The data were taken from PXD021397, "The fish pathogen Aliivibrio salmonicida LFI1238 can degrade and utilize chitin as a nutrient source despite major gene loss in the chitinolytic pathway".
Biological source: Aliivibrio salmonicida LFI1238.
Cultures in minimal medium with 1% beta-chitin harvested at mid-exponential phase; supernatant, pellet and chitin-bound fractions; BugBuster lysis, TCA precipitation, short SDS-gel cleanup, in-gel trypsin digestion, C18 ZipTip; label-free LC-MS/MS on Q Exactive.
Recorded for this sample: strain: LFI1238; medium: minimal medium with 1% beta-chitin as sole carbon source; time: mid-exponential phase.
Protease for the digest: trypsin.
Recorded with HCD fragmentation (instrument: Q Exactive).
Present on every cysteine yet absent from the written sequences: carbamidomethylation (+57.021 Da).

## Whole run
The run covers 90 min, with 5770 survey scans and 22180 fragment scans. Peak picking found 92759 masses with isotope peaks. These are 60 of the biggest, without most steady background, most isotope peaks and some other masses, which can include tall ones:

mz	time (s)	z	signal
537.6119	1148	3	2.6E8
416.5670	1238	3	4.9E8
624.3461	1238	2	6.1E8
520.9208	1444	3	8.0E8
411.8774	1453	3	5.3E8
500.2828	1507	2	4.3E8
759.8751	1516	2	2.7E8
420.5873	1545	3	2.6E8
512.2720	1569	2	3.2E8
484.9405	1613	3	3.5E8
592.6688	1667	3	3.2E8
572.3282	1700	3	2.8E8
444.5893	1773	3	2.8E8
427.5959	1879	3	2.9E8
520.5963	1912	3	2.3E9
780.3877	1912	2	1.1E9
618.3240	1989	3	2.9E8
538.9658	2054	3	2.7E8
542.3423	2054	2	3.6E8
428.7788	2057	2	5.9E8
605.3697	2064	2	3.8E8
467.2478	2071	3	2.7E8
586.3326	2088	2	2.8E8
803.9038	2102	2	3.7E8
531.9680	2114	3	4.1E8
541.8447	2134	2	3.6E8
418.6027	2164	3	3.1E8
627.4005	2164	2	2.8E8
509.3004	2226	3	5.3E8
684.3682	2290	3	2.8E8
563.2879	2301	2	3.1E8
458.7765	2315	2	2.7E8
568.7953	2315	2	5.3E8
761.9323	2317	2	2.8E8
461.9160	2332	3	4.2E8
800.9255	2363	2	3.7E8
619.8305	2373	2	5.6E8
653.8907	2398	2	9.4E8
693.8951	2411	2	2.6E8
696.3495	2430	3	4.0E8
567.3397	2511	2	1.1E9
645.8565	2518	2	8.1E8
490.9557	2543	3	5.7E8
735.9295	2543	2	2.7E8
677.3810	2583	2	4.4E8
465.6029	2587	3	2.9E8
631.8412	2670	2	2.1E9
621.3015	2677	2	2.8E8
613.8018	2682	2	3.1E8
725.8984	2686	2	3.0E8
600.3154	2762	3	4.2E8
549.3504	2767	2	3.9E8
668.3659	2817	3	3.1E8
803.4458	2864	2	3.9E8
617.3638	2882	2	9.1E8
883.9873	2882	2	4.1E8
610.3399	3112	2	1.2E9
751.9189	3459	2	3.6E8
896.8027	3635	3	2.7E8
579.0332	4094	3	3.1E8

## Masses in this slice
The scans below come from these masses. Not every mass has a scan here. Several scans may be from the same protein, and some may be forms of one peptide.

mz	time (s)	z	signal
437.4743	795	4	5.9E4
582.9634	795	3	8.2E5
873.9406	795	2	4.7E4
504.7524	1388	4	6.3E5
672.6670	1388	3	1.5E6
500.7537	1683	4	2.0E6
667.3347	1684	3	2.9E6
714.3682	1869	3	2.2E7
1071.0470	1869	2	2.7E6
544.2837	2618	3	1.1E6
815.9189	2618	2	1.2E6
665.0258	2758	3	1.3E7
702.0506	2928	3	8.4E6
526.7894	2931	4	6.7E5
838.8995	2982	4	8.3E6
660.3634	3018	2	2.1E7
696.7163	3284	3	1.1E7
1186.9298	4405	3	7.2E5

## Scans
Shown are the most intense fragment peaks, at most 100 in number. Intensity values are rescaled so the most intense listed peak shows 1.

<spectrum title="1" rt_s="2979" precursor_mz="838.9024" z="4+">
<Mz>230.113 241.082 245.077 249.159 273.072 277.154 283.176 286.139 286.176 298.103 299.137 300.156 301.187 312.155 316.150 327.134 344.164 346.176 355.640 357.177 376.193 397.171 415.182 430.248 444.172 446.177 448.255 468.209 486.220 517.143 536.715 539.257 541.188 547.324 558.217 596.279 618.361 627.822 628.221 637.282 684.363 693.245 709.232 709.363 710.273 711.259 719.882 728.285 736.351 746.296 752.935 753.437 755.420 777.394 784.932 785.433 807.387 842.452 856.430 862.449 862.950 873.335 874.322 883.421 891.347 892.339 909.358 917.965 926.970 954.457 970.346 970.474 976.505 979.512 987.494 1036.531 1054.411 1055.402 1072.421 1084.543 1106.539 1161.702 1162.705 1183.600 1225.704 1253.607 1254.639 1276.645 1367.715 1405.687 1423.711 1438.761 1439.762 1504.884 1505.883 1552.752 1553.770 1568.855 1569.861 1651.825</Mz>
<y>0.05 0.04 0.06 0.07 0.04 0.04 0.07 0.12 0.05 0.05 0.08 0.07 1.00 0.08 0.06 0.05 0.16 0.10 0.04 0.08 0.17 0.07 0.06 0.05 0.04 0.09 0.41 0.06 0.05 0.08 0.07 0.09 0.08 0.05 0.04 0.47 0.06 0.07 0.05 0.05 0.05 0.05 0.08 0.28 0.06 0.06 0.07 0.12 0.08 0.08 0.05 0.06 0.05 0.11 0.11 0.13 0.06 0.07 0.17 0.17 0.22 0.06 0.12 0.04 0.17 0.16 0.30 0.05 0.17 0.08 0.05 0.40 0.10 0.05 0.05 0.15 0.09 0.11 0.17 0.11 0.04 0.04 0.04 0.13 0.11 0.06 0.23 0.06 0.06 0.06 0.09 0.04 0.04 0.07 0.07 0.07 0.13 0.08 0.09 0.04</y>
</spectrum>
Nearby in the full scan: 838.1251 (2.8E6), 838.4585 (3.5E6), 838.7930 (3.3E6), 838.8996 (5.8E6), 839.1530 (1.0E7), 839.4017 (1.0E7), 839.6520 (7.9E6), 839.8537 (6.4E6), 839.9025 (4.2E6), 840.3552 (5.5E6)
Assigned peaks:
249.159  int(YL-CO)
277.154  int(YL)
283.176  y3-H2O
286.139  int(VEG)
298.103  b3-NH3
299.137  int(YY-CO)
300.156  int(EGI)
301.187  y3
316.150  int(SEV)
327.134  int(YY)
357.177  int(GIDA)
415.182  int(EVEG)
430.248  y4-H2O
444.172  b4
448.255  y4
541.188  b5-NH3
547.324  y5
558.217  b5
618.361  y6
627.822  y12++
628.221  b6-NH3
684.363  y13++
719.882  y14++
728.285  b7-H2O
746.296  b7
755.420  y7
777.394  y15++
842.452  y8
862.449  y17++
862.950  y17++ isotope
891.347  b8-H2O
892.339  b8-NH3
909.358  b8
917.965  y18-H2O++
926.970  y18++
970.474  y27+++
976.505  y19++
979.512  y9
1036.531  y10
1054.411  b9-H2O
1055.402  b9-NH3
1072.421  b9
1084.543  y21++
1183.600  y11
1254.639  y12
1367.715  y13
1438.761  y14
1439.762  y14 isotope
Match: QGEENSTYYLSEVEGIDAIAFGHSHAVFPGK
Chance of being right: 99%
Source protein: 2',3'-cyclic-nucleotide 2'-phosphodiesterase/3'-nucleotidase (cpdB, B6ELP1)

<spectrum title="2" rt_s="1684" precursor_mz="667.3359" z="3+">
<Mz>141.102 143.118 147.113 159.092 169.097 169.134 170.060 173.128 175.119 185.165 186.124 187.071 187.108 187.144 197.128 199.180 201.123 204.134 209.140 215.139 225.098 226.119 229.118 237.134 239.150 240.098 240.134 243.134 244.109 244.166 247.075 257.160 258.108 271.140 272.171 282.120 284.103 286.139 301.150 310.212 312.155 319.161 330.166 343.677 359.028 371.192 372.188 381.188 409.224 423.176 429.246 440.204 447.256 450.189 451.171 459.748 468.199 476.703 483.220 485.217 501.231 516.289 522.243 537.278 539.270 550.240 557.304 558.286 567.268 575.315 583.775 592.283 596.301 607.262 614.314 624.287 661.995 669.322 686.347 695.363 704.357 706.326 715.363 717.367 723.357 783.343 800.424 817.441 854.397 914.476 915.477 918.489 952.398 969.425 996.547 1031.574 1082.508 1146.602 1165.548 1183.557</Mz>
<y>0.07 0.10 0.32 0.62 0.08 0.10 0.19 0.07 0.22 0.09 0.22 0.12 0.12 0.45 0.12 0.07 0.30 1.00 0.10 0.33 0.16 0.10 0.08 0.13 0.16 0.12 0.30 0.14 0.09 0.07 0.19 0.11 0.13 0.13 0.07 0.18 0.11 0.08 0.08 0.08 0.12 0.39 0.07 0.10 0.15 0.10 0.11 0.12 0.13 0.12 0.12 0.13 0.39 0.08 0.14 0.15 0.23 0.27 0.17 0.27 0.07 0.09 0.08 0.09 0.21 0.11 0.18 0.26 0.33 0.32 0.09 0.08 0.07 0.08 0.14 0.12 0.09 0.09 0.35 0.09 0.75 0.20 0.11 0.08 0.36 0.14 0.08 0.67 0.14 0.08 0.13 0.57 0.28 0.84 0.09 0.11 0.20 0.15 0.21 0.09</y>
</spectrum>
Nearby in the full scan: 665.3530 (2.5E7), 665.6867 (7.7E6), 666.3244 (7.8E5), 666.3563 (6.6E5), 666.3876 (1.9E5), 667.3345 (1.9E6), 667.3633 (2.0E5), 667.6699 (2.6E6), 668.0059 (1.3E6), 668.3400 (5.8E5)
Assigned peaks:
147.113  y1
159.092  immonium W
186.124  y2-H2O
187.108  y2-NH3
187.144  int(LT-CO)
197.128  int(LT-H2O)
201.123  int(DL-CO)
204.134  y2
209.140  int(HV-CO)
215.139  int(LT)
225.098  int(SH)
229.118  int(DL)
237.134  int(HV)
240.098  int(EQ-H2O)
243.134  int(LE)
244.109  b2
247.075  int(MD)
257.160  int(QK)
258.108  int(EQ)
282.120  int(GSH)
301.150  y3-H2O
312.155  int(DLT-H2O)
319.161  y3
330.166  int(DLT)
343.677  y6-H2O++
371.192  int(LEQ)
372.188  int(QKD)
381.188  int(GSHV)
409.224  y7++
429.246  y4-H2O
440.204  a4
447.256  y4
450.189  b4-H2O
459.748  y8++
468.199  b4
485.217  b9++
501.231  int(EQKD)
516.289  y9++
539.270  a5
557.304  y5-H2O
558.286  y5-NH3
567.268  b5
575.315  y5
592.283  b11++
624.287  b6
686.347  y6-H2O
695.363  a7
704.357  y6
717.367  y13++
723.357  b7
817.441  y7
854.397  b8
918.489  y8
969.425  b9
1031.574  y9
1082.508  b10
1146.602  y10
1165.548  b11-H2O
1183.557  b11
Match: WGSHVGVMDLTLEQKDGK
Chance of being right: 99%
Source protein: 2',3'-cyclic-nucleotide 2'-phosphodiesterase/3'-nucleotidase (cpdB, B6ELP1)

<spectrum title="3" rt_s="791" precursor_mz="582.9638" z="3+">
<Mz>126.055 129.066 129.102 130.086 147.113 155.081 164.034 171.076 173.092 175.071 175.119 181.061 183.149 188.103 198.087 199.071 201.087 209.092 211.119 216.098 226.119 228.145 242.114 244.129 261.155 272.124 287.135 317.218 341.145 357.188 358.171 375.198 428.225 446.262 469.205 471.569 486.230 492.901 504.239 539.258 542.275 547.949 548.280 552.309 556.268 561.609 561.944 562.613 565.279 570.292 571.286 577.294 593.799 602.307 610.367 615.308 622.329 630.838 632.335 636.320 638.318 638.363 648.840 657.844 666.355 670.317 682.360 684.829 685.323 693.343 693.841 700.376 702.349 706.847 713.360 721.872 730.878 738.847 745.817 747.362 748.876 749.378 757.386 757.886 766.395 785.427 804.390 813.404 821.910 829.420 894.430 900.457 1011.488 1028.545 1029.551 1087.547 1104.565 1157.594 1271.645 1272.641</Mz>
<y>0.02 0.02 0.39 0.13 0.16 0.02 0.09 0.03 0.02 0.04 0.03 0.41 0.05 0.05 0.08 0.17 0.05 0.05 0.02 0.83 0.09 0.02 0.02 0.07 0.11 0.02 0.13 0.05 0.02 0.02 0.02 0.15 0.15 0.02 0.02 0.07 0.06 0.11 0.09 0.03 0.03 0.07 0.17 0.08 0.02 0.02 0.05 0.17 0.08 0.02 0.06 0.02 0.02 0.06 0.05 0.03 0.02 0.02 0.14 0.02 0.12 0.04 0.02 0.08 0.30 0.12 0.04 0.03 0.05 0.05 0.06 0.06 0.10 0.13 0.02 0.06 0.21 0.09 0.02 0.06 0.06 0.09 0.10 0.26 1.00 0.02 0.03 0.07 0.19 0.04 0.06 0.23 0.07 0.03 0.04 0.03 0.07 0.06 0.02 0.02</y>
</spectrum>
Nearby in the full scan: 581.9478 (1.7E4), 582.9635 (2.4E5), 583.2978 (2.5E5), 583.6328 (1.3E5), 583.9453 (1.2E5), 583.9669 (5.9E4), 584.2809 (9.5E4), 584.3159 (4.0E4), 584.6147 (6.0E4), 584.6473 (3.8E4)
Assigned peaks:
129.102  y1-H2O
130.086  y1-NH3
147.113  y1
173.092  int(AE-CO)
188.103  y3++
198.087  b2-H2O
199.071  b2-NH3
201.087  int(AE)
216.098  b2
228.145  int(AR)
244.129  y2-NH3
261.155  y2
272.124  int(AEA)
287.135  b3
357.188  y3-H2O
358.171  y3-NH3
375.198  y3
428.225  int(AEAR)
469.205  b5-H2O
486.230  y4-H2O
504.239  y4
615.308  y5-NH3
622.329  b11++
630.838  y10++
632.335  y5
657.844  y11-NH3++
666.355  y11++
721.872  y12-H2O++
730.878  y12++
747.362  y6
757.386  y13-H2O++
757.886  y13-NH3++
766.395  y13++
821.910  y14-NH3++
894.430  y7
1087.547  y9-NH3
1104.565  y9
Match: SQAEARPIFDKENNK
Chance of being right: 99%
Source protein: 2',3'-cyclic-nucleotide 2'-phosphodiesterase/3'-nucleotidase (cpdB, B6ELP1)

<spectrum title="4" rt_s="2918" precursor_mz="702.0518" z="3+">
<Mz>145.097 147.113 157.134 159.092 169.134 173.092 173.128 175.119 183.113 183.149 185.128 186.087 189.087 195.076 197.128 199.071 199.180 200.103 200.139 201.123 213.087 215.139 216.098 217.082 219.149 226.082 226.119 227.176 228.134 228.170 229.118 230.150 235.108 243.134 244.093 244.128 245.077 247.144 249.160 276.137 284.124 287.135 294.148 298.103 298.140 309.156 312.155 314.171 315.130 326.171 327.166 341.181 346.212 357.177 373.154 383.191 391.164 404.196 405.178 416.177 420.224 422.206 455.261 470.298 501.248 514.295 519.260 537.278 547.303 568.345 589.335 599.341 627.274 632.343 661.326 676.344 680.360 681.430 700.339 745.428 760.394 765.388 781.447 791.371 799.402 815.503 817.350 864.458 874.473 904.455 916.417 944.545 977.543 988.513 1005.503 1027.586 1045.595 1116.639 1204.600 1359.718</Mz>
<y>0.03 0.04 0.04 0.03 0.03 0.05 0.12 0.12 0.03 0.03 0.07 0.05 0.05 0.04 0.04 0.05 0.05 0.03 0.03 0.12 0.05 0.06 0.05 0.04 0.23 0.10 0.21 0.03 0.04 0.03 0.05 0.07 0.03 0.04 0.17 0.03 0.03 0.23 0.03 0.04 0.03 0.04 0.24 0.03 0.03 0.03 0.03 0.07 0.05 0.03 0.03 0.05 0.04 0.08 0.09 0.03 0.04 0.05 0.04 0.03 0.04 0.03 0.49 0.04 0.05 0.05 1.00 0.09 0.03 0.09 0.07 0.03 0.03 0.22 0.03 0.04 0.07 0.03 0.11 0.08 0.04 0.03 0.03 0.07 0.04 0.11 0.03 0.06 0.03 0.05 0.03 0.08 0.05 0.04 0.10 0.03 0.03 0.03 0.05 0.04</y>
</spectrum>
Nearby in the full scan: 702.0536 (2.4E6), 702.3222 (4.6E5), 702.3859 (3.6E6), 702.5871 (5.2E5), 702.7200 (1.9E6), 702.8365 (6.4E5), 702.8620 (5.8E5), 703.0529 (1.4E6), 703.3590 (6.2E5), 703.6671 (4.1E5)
Assigned peaks:
147.113  y1
219.149  a2
230.150  y2-CH4SO
247.144  b2
276.137  y2-H2O
287.135  int(TAN)
294.148  y2
315.130  int(ANE)
346.212  b3
357.177  int(NEI)
373.154  int(PQM[Oxidation])
404.196  y3-H2O
405.178  y3-NH3
416.177  int(ETAN)
422.206  y3
455.261  y4-CH4SO
470.298  int(KDII)
501.248  y4-H2O
514.295  b9-H2O++
519.260  y4
568.345  y5-CH4SO
589.335  b5
632.343  y5
680.360  b12++
681.430  y6-CH4SO
745.428  y6
815.503  b7
874.473  y7
944.545  b8
988.513  y8
1027.586  b9-H2O
1045.595  b9
1116.639  b10
1359.718  b12
Match: VFVKDIIETANEIIPQM[Oxidation]K
Chance of being right: 99%
Source protein: 2',3'-cyclic-nucleotide 2'-phosphodiesterase/3'-nucleotidase (cpdB, B6ELP1)

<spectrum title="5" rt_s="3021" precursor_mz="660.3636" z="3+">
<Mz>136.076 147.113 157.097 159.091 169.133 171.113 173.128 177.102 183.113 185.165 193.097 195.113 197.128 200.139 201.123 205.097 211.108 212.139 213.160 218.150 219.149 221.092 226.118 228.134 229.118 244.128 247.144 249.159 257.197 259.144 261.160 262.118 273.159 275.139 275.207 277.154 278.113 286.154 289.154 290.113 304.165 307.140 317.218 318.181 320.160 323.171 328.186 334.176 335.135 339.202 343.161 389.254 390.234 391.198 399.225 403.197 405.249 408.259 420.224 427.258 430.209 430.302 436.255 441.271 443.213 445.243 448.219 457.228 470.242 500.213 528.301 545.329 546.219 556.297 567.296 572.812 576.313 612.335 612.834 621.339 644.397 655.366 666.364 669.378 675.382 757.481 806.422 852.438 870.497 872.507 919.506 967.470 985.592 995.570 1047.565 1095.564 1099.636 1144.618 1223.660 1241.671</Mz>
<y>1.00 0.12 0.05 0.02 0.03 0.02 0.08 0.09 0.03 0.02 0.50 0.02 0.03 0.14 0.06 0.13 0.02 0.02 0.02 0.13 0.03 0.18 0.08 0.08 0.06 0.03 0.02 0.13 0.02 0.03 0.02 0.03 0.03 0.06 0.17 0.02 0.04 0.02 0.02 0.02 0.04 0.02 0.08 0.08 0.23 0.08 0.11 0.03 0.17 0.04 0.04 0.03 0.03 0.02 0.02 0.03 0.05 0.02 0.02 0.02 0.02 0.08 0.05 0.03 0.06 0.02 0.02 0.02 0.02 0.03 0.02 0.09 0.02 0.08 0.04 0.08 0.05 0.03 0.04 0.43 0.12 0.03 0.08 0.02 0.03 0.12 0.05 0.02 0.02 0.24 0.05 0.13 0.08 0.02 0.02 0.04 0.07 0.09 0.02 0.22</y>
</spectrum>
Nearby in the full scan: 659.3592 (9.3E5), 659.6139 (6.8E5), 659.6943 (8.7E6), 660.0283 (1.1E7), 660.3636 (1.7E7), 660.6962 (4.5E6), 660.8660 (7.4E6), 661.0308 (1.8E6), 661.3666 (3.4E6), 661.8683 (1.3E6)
Assigned peaks:
136.076  immonium Y
147.113  y1
157.097  b2
159.091  immonium W
257.197  y2-H2O
275.207  y2
304.165  int(GFV)
318.181  int(IGF)
320.160  b3
323.171  int(PPQ)
334.176  int(GYI)
339.202  int(PQI)
390.234  y3
391.198  int(GYIG)
430.209  int(WDK)
436.255  int(PPQI)
470.242  int(PQIM)
567.296  int(PPQIM)
572.812  y9++
576.313  y4
612.335  y10-H2O++
612.834  y10-H2O++ isotope
621.339  y10++
666.364  int(PPQIMV)
675.382  y5
806.422  y6
919.506  y7
1047.565  y8
1144.618  y9
1223.660  y10-H2O
1241.671  y10
Match: VGYIGFVPPQIMVWDKK via the M+2 peak
Chance of being right: 99%
Source protein: 2',3'-cyclic-nucleotide 2'-phosphodiesterase/3'-nucleotidase (cpdB, B6ELP1)

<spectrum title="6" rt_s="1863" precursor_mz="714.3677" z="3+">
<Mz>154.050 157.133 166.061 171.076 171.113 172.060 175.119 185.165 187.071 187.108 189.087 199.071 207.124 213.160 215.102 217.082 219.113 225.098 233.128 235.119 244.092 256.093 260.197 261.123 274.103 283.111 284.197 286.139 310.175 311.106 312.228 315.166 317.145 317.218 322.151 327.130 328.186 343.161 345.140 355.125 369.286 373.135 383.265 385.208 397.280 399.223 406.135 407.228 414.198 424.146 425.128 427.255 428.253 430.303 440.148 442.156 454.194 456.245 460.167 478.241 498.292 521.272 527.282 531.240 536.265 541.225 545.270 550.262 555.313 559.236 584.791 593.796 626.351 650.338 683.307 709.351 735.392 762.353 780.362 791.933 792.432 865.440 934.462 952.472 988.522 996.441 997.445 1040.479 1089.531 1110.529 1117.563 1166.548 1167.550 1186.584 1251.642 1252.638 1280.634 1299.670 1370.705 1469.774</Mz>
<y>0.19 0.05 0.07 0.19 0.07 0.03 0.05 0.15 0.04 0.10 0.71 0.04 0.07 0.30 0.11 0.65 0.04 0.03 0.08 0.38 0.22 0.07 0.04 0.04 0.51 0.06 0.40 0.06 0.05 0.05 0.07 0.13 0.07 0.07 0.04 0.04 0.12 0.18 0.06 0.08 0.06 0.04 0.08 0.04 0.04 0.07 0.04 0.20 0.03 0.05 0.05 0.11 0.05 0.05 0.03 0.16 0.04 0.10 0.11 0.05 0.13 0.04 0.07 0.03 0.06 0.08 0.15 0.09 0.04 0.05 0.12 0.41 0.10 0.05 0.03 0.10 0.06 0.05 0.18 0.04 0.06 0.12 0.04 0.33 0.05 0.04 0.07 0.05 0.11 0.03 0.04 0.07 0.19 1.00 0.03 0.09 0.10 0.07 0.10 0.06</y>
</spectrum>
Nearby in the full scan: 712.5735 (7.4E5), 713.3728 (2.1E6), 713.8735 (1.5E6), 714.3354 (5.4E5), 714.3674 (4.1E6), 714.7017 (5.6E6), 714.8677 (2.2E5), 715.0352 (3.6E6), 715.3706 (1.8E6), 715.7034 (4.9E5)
Assigned peaks:
171.113  int(VA)
185.165  int(VI-CO)
187.071  int(EG)
187.108  int(VS)
189.087  a2
199.071  b2-H2O
207.124  int(PH-CO)
213.160  int(VI)
215.102  int(DV)
217.082  b2
225.098  int(HS)
233.128  int(PY-CO)
235.119  int(PH)
244.092  int(GAD)
256.093  b3-H2O
261.123  int(PY)
274.103  b3
284.197  int(IVA)
286.139  int(ADV)
310.175  y2
312.228  int(VIV)
317.145  a4
322.151  int(PHS)
327.130  b4-H2O
328.186  int(DVI)
343.161  int(GADV)
345.140  b4
373.135  int(EGAD)
383.265  int(VIVA)
397.280  int(IVAI)
399.223  int(ADVI)
407.228  y3
427.255  int(DVIV)
442.156  b5-H2O
460.167  b5
478.241  int(PHSGV)
521.272  y4
531.240  a6
536.265  y10-H2O++
541.225  b6-H2O
545.270  y10++
559.236  b6
584.791  y11-H2O++
593.796  y11++
650.338  y12++
709.351  y6
735.392  y14++
791.933  y15++
792.432  y15++ isotope
865.440  y8
934.462  y9-H2O
952.472  y9
1089.531  y10
1186.584  y11
1299.670  y12
1370.705  y13
1469.774  y14
Match: SEGADVIVAIPHSGVSTNPYK
Chance of being right: 99%
Source protein: 2',3'-cyclic-nucleotide 2'-phosphodiesterase/3'-nucleotidase (cpdB, B6ELP1)

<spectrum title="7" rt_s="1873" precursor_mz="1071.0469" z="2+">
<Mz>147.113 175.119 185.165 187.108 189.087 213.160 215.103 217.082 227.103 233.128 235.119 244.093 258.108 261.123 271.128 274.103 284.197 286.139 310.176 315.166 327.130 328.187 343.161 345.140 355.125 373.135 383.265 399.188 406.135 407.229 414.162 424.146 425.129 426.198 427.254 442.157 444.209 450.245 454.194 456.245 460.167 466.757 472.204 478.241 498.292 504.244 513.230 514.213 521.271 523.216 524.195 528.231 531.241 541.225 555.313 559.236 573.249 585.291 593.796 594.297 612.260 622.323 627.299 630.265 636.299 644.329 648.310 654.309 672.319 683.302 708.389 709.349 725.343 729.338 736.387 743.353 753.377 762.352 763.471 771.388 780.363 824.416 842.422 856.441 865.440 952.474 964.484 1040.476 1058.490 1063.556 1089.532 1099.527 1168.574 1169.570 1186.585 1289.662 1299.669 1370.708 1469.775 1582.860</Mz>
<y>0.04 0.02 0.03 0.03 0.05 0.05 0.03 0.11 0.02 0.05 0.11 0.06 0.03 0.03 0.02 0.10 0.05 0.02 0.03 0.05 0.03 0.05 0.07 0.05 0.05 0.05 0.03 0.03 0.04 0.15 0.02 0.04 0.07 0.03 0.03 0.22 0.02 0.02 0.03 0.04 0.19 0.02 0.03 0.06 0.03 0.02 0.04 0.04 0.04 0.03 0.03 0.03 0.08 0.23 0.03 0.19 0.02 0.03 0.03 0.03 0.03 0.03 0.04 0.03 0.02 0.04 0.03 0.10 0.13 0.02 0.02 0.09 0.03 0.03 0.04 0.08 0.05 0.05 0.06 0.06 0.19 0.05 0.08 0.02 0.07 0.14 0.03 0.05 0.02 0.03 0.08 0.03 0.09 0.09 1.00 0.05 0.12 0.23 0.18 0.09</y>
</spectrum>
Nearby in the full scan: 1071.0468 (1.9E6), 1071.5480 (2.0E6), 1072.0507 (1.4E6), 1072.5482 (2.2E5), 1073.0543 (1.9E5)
The same neutral mass as scan 6, at another charge and at about the same time. Recurring here: that scan's y8, y9, y10, y11, y11++, y12, y13 and y14.
Assigned peaks:
147.113  y1
185.165  int(VI-CO)
187.108  int(VS)
189.087  a2
213.160  int(VI)
215.103  int(DV)
217.082  b2
233.128  int(PY-CO)
235.119  int(PH)
244.093  int(GAD)
258.108  int(EGA)
261.123  int(PY)
274.103  b3
284.197  int(IVA)
286.139  int(ADV)
310.176  y2
327.130  b4-H2O
328.187  int(DVI)
343.161  int(GADV)
345.140  b4
373.135  int(EGAD)
383.265  int(VIVA)
407.229  y3
427.254  int(DVIV)
442.157  b5-H2O
460.167  b5
478.241  int(PHSGV)
504.244  y4-NH3
521.271  y4
531.241  a6
541.225  b6-H2O
559.236  b6
593.796  y11++
594.297  y11++ isotope
622.323  y5
644.329  a7
654.309  b7-H2O
672.319  b7
709.349  y6
753.377  b8-H2O
771.388  b8
824.416  b9-H2O
842.422  b9
865.440  y8
952.474  y9
1089.532  y10
1168.574  y11-H2O
1169.570  y11-H2O isotope
1186.585  y11
1299.669  y12
1370.708  y13
1469.775  y14
1582.860  y15
Match: SEGADVIVAIPHSGVSTNPYK
Chance of being right: 99%
Source protein: 2',3'-cyclic-nucleotide 2'-phosphodiesterase/3'-nucleotidase (cpdB, B6ELP1)

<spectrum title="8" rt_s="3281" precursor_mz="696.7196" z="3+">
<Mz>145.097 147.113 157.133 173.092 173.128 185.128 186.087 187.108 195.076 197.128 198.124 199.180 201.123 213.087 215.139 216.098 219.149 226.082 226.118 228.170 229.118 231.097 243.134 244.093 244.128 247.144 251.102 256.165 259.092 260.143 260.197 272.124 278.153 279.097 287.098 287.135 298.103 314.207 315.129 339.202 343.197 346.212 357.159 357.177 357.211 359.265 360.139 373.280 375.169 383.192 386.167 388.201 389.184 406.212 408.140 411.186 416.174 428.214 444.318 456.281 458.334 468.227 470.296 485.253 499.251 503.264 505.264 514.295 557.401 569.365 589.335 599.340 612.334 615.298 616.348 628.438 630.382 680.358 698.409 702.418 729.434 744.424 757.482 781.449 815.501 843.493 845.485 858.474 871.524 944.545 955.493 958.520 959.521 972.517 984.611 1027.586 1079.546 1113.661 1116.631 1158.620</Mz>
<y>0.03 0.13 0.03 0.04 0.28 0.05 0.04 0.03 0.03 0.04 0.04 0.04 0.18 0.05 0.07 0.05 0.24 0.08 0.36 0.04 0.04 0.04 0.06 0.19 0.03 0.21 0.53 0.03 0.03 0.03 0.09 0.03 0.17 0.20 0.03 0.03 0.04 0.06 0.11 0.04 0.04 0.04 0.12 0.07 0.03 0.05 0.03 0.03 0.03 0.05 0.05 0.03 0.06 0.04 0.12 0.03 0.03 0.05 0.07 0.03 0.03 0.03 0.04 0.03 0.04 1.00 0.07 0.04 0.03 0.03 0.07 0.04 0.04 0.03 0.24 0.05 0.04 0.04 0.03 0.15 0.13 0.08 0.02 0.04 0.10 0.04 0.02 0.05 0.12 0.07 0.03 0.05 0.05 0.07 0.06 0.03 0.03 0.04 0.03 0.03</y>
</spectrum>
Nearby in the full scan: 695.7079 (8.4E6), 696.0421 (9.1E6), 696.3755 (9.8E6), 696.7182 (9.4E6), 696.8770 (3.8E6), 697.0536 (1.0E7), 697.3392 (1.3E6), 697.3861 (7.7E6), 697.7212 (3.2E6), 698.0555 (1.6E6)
Against scan 4, the neutral mass is about 16.00 Da lighter. Recurring here: scan 4's b2, b3, b5, b7, b8, b10, b12++ and y1. Moved by the same mass: scan 4's y2 to 278.153, y3 to 406.212, y4 to 503.264, y5 to 616.348, y6 to 729.434.
Assigned peaks:
147.113  y1
219.149  a2
247.144  b2
260.143  y2-H2O
278.153  y2
287.135  int(TAN)
315.129  int(ANE)
339.202  int(IPQ)
343.197  b6-NH3++
346.212  b3
357.159  int(PQM)
357.177  int(NEI)
357.211  int(KDI)
388.201  y3-H2O
389.184  y3-NH3
406.212  y3
416.174  int(ETAN)
428.214  int(ANEI)
470.296  int(KDII)
485.253  y4-H2O
503.264  y4
514.295  b9-H2O++
589.335  b5
616.348  y5
680.358  b12++
702.418  b6
729.434  y6
815.501  b7
858.474  y7
944.545  b8
955.493  y8-NH3
972.517  y8
1027.586  b9-H2O
1116.631  b10
Match: VFVKDIIETANEIIPQMK
Chance of being right: 99%
Source protein: 2',3'-cyclic-nucleotide 2'-phosphodiesterase/3'-nucleotidase (cpdB, B6ELP1)
Looks chimeric with: SILAATEELAQDVNGDVVIK/3 at m/z 695.71, with b2 201.123, y2 260.197, b3 314.207, y3 359.265, b5 456.281, y4 458.334, y6 630.382, y7 744.424, y8 843.493, y9 958.520

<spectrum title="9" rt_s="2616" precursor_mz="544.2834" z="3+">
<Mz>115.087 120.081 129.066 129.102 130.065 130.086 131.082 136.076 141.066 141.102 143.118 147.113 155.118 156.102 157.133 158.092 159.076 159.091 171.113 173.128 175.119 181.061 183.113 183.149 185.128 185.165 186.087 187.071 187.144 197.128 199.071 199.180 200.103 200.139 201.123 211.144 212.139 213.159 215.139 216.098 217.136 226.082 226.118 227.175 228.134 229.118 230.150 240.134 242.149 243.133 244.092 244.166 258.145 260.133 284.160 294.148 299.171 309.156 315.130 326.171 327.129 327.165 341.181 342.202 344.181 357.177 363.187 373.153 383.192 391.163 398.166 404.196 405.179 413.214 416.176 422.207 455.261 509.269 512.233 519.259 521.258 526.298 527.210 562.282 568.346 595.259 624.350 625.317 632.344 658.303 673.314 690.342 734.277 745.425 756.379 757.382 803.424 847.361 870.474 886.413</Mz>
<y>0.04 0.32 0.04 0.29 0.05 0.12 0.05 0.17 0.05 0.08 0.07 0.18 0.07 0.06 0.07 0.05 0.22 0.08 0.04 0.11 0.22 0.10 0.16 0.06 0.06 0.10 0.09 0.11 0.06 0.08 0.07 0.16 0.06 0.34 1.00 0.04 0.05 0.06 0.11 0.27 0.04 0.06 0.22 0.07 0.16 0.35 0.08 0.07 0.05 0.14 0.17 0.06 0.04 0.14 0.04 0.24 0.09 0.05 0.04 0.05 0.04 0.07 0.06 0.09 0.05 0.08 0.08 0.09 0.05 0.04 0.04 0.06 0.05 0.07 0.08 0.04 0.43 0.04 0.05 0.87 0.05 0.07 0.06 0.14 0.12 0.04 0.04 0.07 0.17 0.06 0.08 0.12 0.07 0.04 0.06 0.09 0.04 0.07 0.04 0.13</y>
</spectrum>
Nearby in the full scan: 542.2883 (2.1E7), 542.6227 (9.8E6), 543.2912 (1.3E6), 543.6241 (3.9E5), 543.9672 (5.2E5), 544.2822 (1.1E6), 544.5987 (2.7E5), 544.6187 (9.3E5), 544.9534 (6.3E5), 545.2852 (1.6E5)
Compared with scan 4, the neutral mass is about 473.31 Da lighter. Shared peaks include that scan's y1, y2, y3, y4, y5 and y6. Moved by the same mass: that scan's b7 to 342.202 (b3 here), b12 to 886.413 (b8 here).
Assigned peaks:
129.102  y1-H2O
130.086  y1-NH3
147.113  y1
201.123  a2
228.134  y4-CH4SO++
229.118  b2
230.150  y2-CH4SO
260.133  y4++
294.148  y2
315.130  int(ANE)
326.171  int(IET-H2O)
342.202  b3
344.181  int(IET)
357.177  int(NEI)
373.153  int(PQM[Oxidation])
404.196  y3-H2O
405.179  y3-NH3
416.176  int(ETAN)
422.207  y3
455.261  y4-CH4SO
519.259  y4
568.346  y5-CH4SO
625.317  b6-H2O
632.344  y5
745.425  y6
886.413  b8
Match: DIIETANEIIPQM[Oxidation]K
Chance of being right: 99%
Source protein: 2',3'-cyclic-nucleotide 2'-phosphodiesterase/3'-nucleotidase (cpdB, B6ELP1)

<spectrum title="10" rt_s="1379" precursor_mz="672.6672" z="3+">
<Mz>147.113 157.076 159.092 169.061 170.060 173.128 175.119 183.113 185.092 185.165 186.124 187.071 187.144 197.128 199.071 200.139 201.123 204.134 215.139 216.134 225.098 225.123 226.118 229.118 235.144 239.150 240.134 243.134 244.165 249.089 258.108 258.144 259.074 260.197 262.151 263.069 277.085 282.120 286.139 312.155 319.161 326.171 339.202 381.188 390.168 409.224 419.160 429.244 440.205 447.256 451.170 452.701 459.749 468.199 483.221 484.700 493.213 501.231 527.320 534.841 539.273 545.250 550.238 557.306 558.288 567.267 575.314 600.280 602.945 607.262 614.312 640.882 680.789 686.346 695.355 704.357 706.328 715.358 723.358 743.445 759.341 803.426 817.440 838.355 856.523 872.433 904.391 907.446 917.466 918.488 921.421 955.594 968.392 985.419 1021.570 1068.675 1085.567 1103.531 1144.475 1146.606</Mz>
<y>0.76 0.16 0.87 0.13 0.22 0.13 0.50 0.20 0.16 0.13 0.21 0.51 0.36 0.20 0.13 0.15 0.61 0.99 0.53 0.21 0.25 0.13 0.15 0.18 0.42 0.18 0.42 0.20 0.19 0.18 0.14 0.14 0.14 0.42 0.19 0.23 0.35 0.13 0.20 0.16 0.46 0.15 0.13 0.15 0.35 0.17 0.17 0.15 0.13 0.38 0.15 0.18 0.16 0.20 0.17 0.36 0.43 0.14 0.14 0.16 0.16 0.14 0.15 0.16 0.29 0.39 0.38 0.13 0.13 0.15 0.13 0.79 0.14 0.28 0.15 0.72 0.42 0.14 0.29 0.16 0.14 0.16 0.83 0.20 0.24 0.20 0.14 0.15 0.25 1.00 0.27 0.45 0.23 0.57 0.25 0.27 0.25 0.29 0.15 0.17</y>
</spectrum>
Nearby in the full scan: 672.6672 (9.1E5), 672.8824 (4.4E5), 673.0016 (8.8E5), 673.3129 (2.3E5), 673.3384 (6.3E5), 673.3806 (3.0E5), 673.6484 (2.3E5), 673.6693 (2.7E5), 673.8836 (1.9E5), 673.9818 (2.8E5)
Relative to scan 2, the neutral mass is about 15.99 Da heavier. The peaks in common include scan 2's y4, y5, y6, y7, y7++, y8, y8++ and y10. Moved by the same mass, divided by the ion's charge: that scan's b9 to 985.419, b9++ to 493.213, b11++ to 600.280.
Assigned peaks:
147.113  y1
159.092  immonium W
186.124  y2-H2O
204.134  y2
282.120  int(GSH)
319.161  y3
381.188  int(GSHV)
409.224  y7++
419.160  int(GVM[Oxidation]D)
429.244  y4-H2O
440.205  a4
447.256  y4
459.749  y8++
468.199  b4
493.213  b9++
501.231  int(EQKD)
539.273  a5
557.306  y5-H2O
558.288  y5-NH3
567.267  b5
575.314  y5
600.280  b11++
686.346  y6-H2O
704.357  y6
723.358  b7
817.440  y7
918.488  y8
921.421  b9-CH4SO
985.419  b9
1146.606  y10
Match: WGSHVGVM[Oxidation]DLTLEQKDGK
Chance of being right: 99%
Source protein: 2',3'-cyclic-nucleotide 2'-phosphodiesterase/3'-nucleotidase (cpdB, B6ELP1)

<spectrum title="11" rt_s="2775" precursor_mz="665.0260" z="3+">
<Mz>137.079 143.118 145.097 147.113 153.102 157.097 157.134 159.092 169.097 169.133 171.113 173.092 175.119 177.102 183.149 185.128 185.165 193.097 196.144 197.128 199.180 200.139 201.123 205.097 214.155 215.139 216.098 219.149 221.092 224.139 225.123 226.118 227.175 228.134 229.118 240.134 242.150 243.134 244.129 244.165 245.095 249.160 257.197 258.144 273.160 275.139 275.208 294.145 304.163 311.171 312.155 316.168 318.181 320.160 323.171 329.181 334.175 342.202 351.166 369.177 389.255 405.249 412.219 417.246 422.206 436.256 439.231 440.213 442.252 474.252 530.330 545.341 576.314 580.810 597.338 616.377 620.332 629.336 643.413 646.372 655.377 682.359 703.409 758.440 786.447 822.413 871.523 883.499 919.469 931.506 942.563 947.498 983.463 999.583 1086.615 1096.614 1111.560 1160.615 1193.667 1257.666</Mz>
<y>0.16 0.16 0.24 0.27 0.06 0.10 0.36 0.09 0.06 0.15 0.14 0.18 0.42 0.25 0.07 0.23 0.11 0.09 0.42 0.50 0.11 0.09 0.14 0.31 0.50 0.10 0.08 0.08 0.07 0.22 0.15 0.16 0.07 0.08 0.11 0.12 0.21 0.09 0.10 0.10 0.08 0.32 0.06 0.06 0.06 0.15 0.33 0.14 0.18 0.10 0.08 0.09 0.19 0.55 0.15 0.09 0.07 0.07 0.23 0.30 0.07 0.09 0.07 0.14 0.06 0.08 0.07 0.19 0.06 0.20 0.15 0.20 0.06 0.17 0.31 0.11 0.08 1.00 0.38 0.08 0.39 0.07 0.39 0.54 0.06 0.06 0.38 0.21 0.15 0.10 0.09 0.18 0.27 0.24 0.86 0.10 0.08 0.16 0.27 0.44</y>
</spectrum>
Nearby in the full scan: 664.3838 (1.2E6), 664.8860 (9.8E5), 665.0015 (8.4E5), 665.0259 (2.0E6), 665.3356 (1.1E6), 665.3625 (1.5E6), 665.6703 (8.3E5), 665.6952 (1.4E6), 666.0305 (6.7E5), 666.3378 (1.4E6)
Assigned peaks:
147.113  y1
157.097  b2
159.092  immonium W
257.197  y2-H2O
275.208  y2
320.160  b3
576.314  y4
580.810  y9++
597.338  y10-CH4SO++
620.332  y10-H2O++
629.336  y10++
822.413  y6
947.498  y16++
1096.614  y9-CH4SO
1160.615  y9
1193.667  y10-CH4SO
1257.666  y10
Match: VGYIGFVPPQIM[Oxidation]VWDKK
Chance of being right: 99%
Source protein: 2',3'-cyclic-nucleotide 2'-phosphodiesterase/3'-nucleotidase (cpdB, B6ELP1)

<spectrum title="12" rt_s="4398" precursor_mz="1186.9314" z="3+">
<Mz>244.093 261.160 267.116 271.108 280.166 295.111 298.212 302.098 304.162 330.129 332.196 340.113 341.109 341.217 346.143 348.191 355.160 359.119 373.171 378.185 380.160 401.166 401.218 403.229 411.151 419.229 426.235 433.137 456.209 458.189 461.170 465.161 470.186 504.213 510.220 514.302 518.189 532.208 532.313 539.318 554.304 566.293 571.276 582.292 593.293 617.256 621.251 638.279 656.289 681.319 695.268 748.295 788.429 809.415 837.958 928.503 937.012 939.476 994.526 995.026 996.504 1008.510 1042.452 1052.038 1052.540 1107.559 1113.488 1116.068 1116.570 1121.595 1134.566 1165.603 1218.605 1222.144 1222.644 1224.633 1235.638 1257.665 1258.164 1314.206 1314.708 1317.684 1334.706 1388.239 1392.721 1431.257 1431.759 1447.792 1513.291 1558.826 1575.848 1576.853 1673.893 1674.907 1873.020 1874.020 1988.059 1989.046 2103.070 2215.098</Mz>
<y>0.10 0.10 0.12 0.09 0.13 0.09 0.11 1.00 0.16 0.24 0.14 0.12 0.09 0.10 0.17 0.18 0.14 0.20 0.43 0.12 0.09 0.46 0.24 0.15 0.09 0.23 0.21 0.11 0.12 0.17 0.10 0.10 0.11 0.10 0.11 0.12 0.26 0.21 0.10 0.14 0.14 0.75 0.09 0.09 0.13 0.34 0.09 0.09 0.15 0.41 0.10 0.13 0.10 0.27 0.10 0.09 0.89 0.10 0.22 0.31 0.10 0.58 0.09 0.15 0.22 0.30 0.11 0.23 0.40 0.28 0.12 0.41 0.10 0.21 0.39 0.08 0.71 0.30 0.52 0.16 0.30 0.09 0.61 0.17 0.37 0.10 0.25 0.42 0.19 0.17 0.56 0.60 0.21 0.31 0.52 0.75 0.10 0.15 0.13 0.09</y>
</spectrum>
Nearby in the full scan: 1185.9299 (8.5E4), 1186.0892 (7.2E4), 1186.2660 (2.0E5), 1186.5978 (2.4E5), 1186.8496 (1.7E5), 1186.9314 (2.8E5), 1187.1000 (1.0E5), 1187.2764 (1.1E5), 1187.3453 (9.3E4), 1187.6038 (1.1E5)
Assigned peaks:
244.093  int(QD)
261.160  int(FL)
267.116  int(MY-CO)
295.111  int(MY)
298.212  int(LAL)
302.098  b3
304.162  y2
330.129  int(DDV)
332.196  int(FLA)
341.217  int(LVQ)
346.143  int(DVM)
348.191  int(SFL)
359.119  int(QDD)
373.171  a4
401.166  b4
403.229  y3
419.229  int(SFLA)
426.235  int(PTVQ)
458.189  int(VQDD)
461.170  int(DDVM)
504.213  a5
532.208  b5
539.318  int(PTVQI)
566.293  y4
681.319  y5
695.268  b6
788.429  y13++
809.415  y6
837.958  y14++
928.503  y16-NH3++
937.012  y16++
994.526  y17++
995.026  y17++ isotope
1008.510  y8
1042.452  b9
1052.038  y18++
1052.540  y18++ isotope
1107.559  y19-NH3++
1113.488  b10
1116.068  y19++
1116.570  y19++ isotope
1121.595  y9
1165.603  y20++
1218.605  y10-NH3
1222.144  y21++
1222.644  y21++ isotope
1235.638  y10
1257.665  y22++
1258.164  y22++ isotope
1314.206  y23++
1314.708  y23++ isotope
1317.684  y11-NH3
1334.706  y11
1431.257  y25++
1431.759  y25++ isotope
1447.792  y12
1558.826  y13-NH3
1575.848  y13
1576.853  y13 isotope
1674.907  y14
1873.020  y16
1874.020  y16 isotope
1988.059  y17
1989.046  y17 isotope
2103.070  y18
Match: ADDVMYSFLALVQDDPTVQIVNLAQKDYVER via the M+3 peak
Chance of being right: 99%
Source protein: 2',3'-cyclic-nucleotide 2'-phosphodiesterase/3'-nucleotidase (cpdB, B6ELP1)

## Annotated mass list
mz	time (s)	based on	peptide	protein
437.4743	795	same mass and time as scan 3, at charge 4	SQAEARPIFDKENNK	cpdB
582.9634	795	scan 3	SQAEARPIFDKENNK	cpdB
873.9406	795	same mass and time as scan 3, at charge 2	SQAEARPIFDKENNK	cpdB
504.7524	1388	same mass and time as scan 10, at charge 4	WGSHVGVM[Oxidation]DLTLEQKDGK	cpdB
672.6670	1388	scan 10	WGSHVGVM[Oxidation]DLTLEQKDGK	cpdB
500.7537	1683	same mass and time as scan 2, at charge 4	WGSHVGVMDLTLEQKDGK	cpdB
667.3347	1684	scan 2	WGSHVGVMDLTLEQKDGK	cpdB
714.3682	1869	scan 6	SEGADVIVAIPHSGVSTNPYK	cpdB
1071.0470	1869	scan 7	SEGADVIVAIPHSGVSTNPYK	cpdB
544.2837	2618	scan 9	DIIETANEIIPQM[Oxidation]K	cpdB
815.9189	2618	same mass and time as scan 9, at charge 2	DIIETANEIIPQM[Oxidation]K	cpdB
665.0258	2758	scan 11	VGYIGFVPPQIM[Oxidation]VWDKK	cpdB
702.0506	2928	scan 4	VFVKDIIETANEIIPQM[Oxidation]K	cpdB
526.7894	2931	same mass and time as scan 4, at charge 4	VFVKDIIETANEIIPQM[Oxidation]K	cpdB
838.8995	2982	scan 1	QGEENSTYYLSEVEGIDAIAFGHSHAVFPGK	cpdB
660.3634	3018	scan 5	VGYIGFVPPQIMVWDKK via the M+2 peak	cpdB
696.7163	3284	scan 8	VFVKDIIETANEIIPQMK	cpdB
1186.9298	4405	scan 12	ADDVMYSFLALVQDDPTVQIVNLAQKDYVER via the M+3 peak	cpdB

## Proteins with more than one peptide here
- Scans 1, 2, 3, 4, 5, 6, 7, 8, 9, 10, 11 and 12: 8 peptides of 2',3'-cyclic-nucleotide 2'-phosphodiesterase/3'-nucleotidase (cpdB, B6ELP1). These scans cover residues 187-203, 209-278, 304-321, 327-341 and 372-402 of its 660 residues.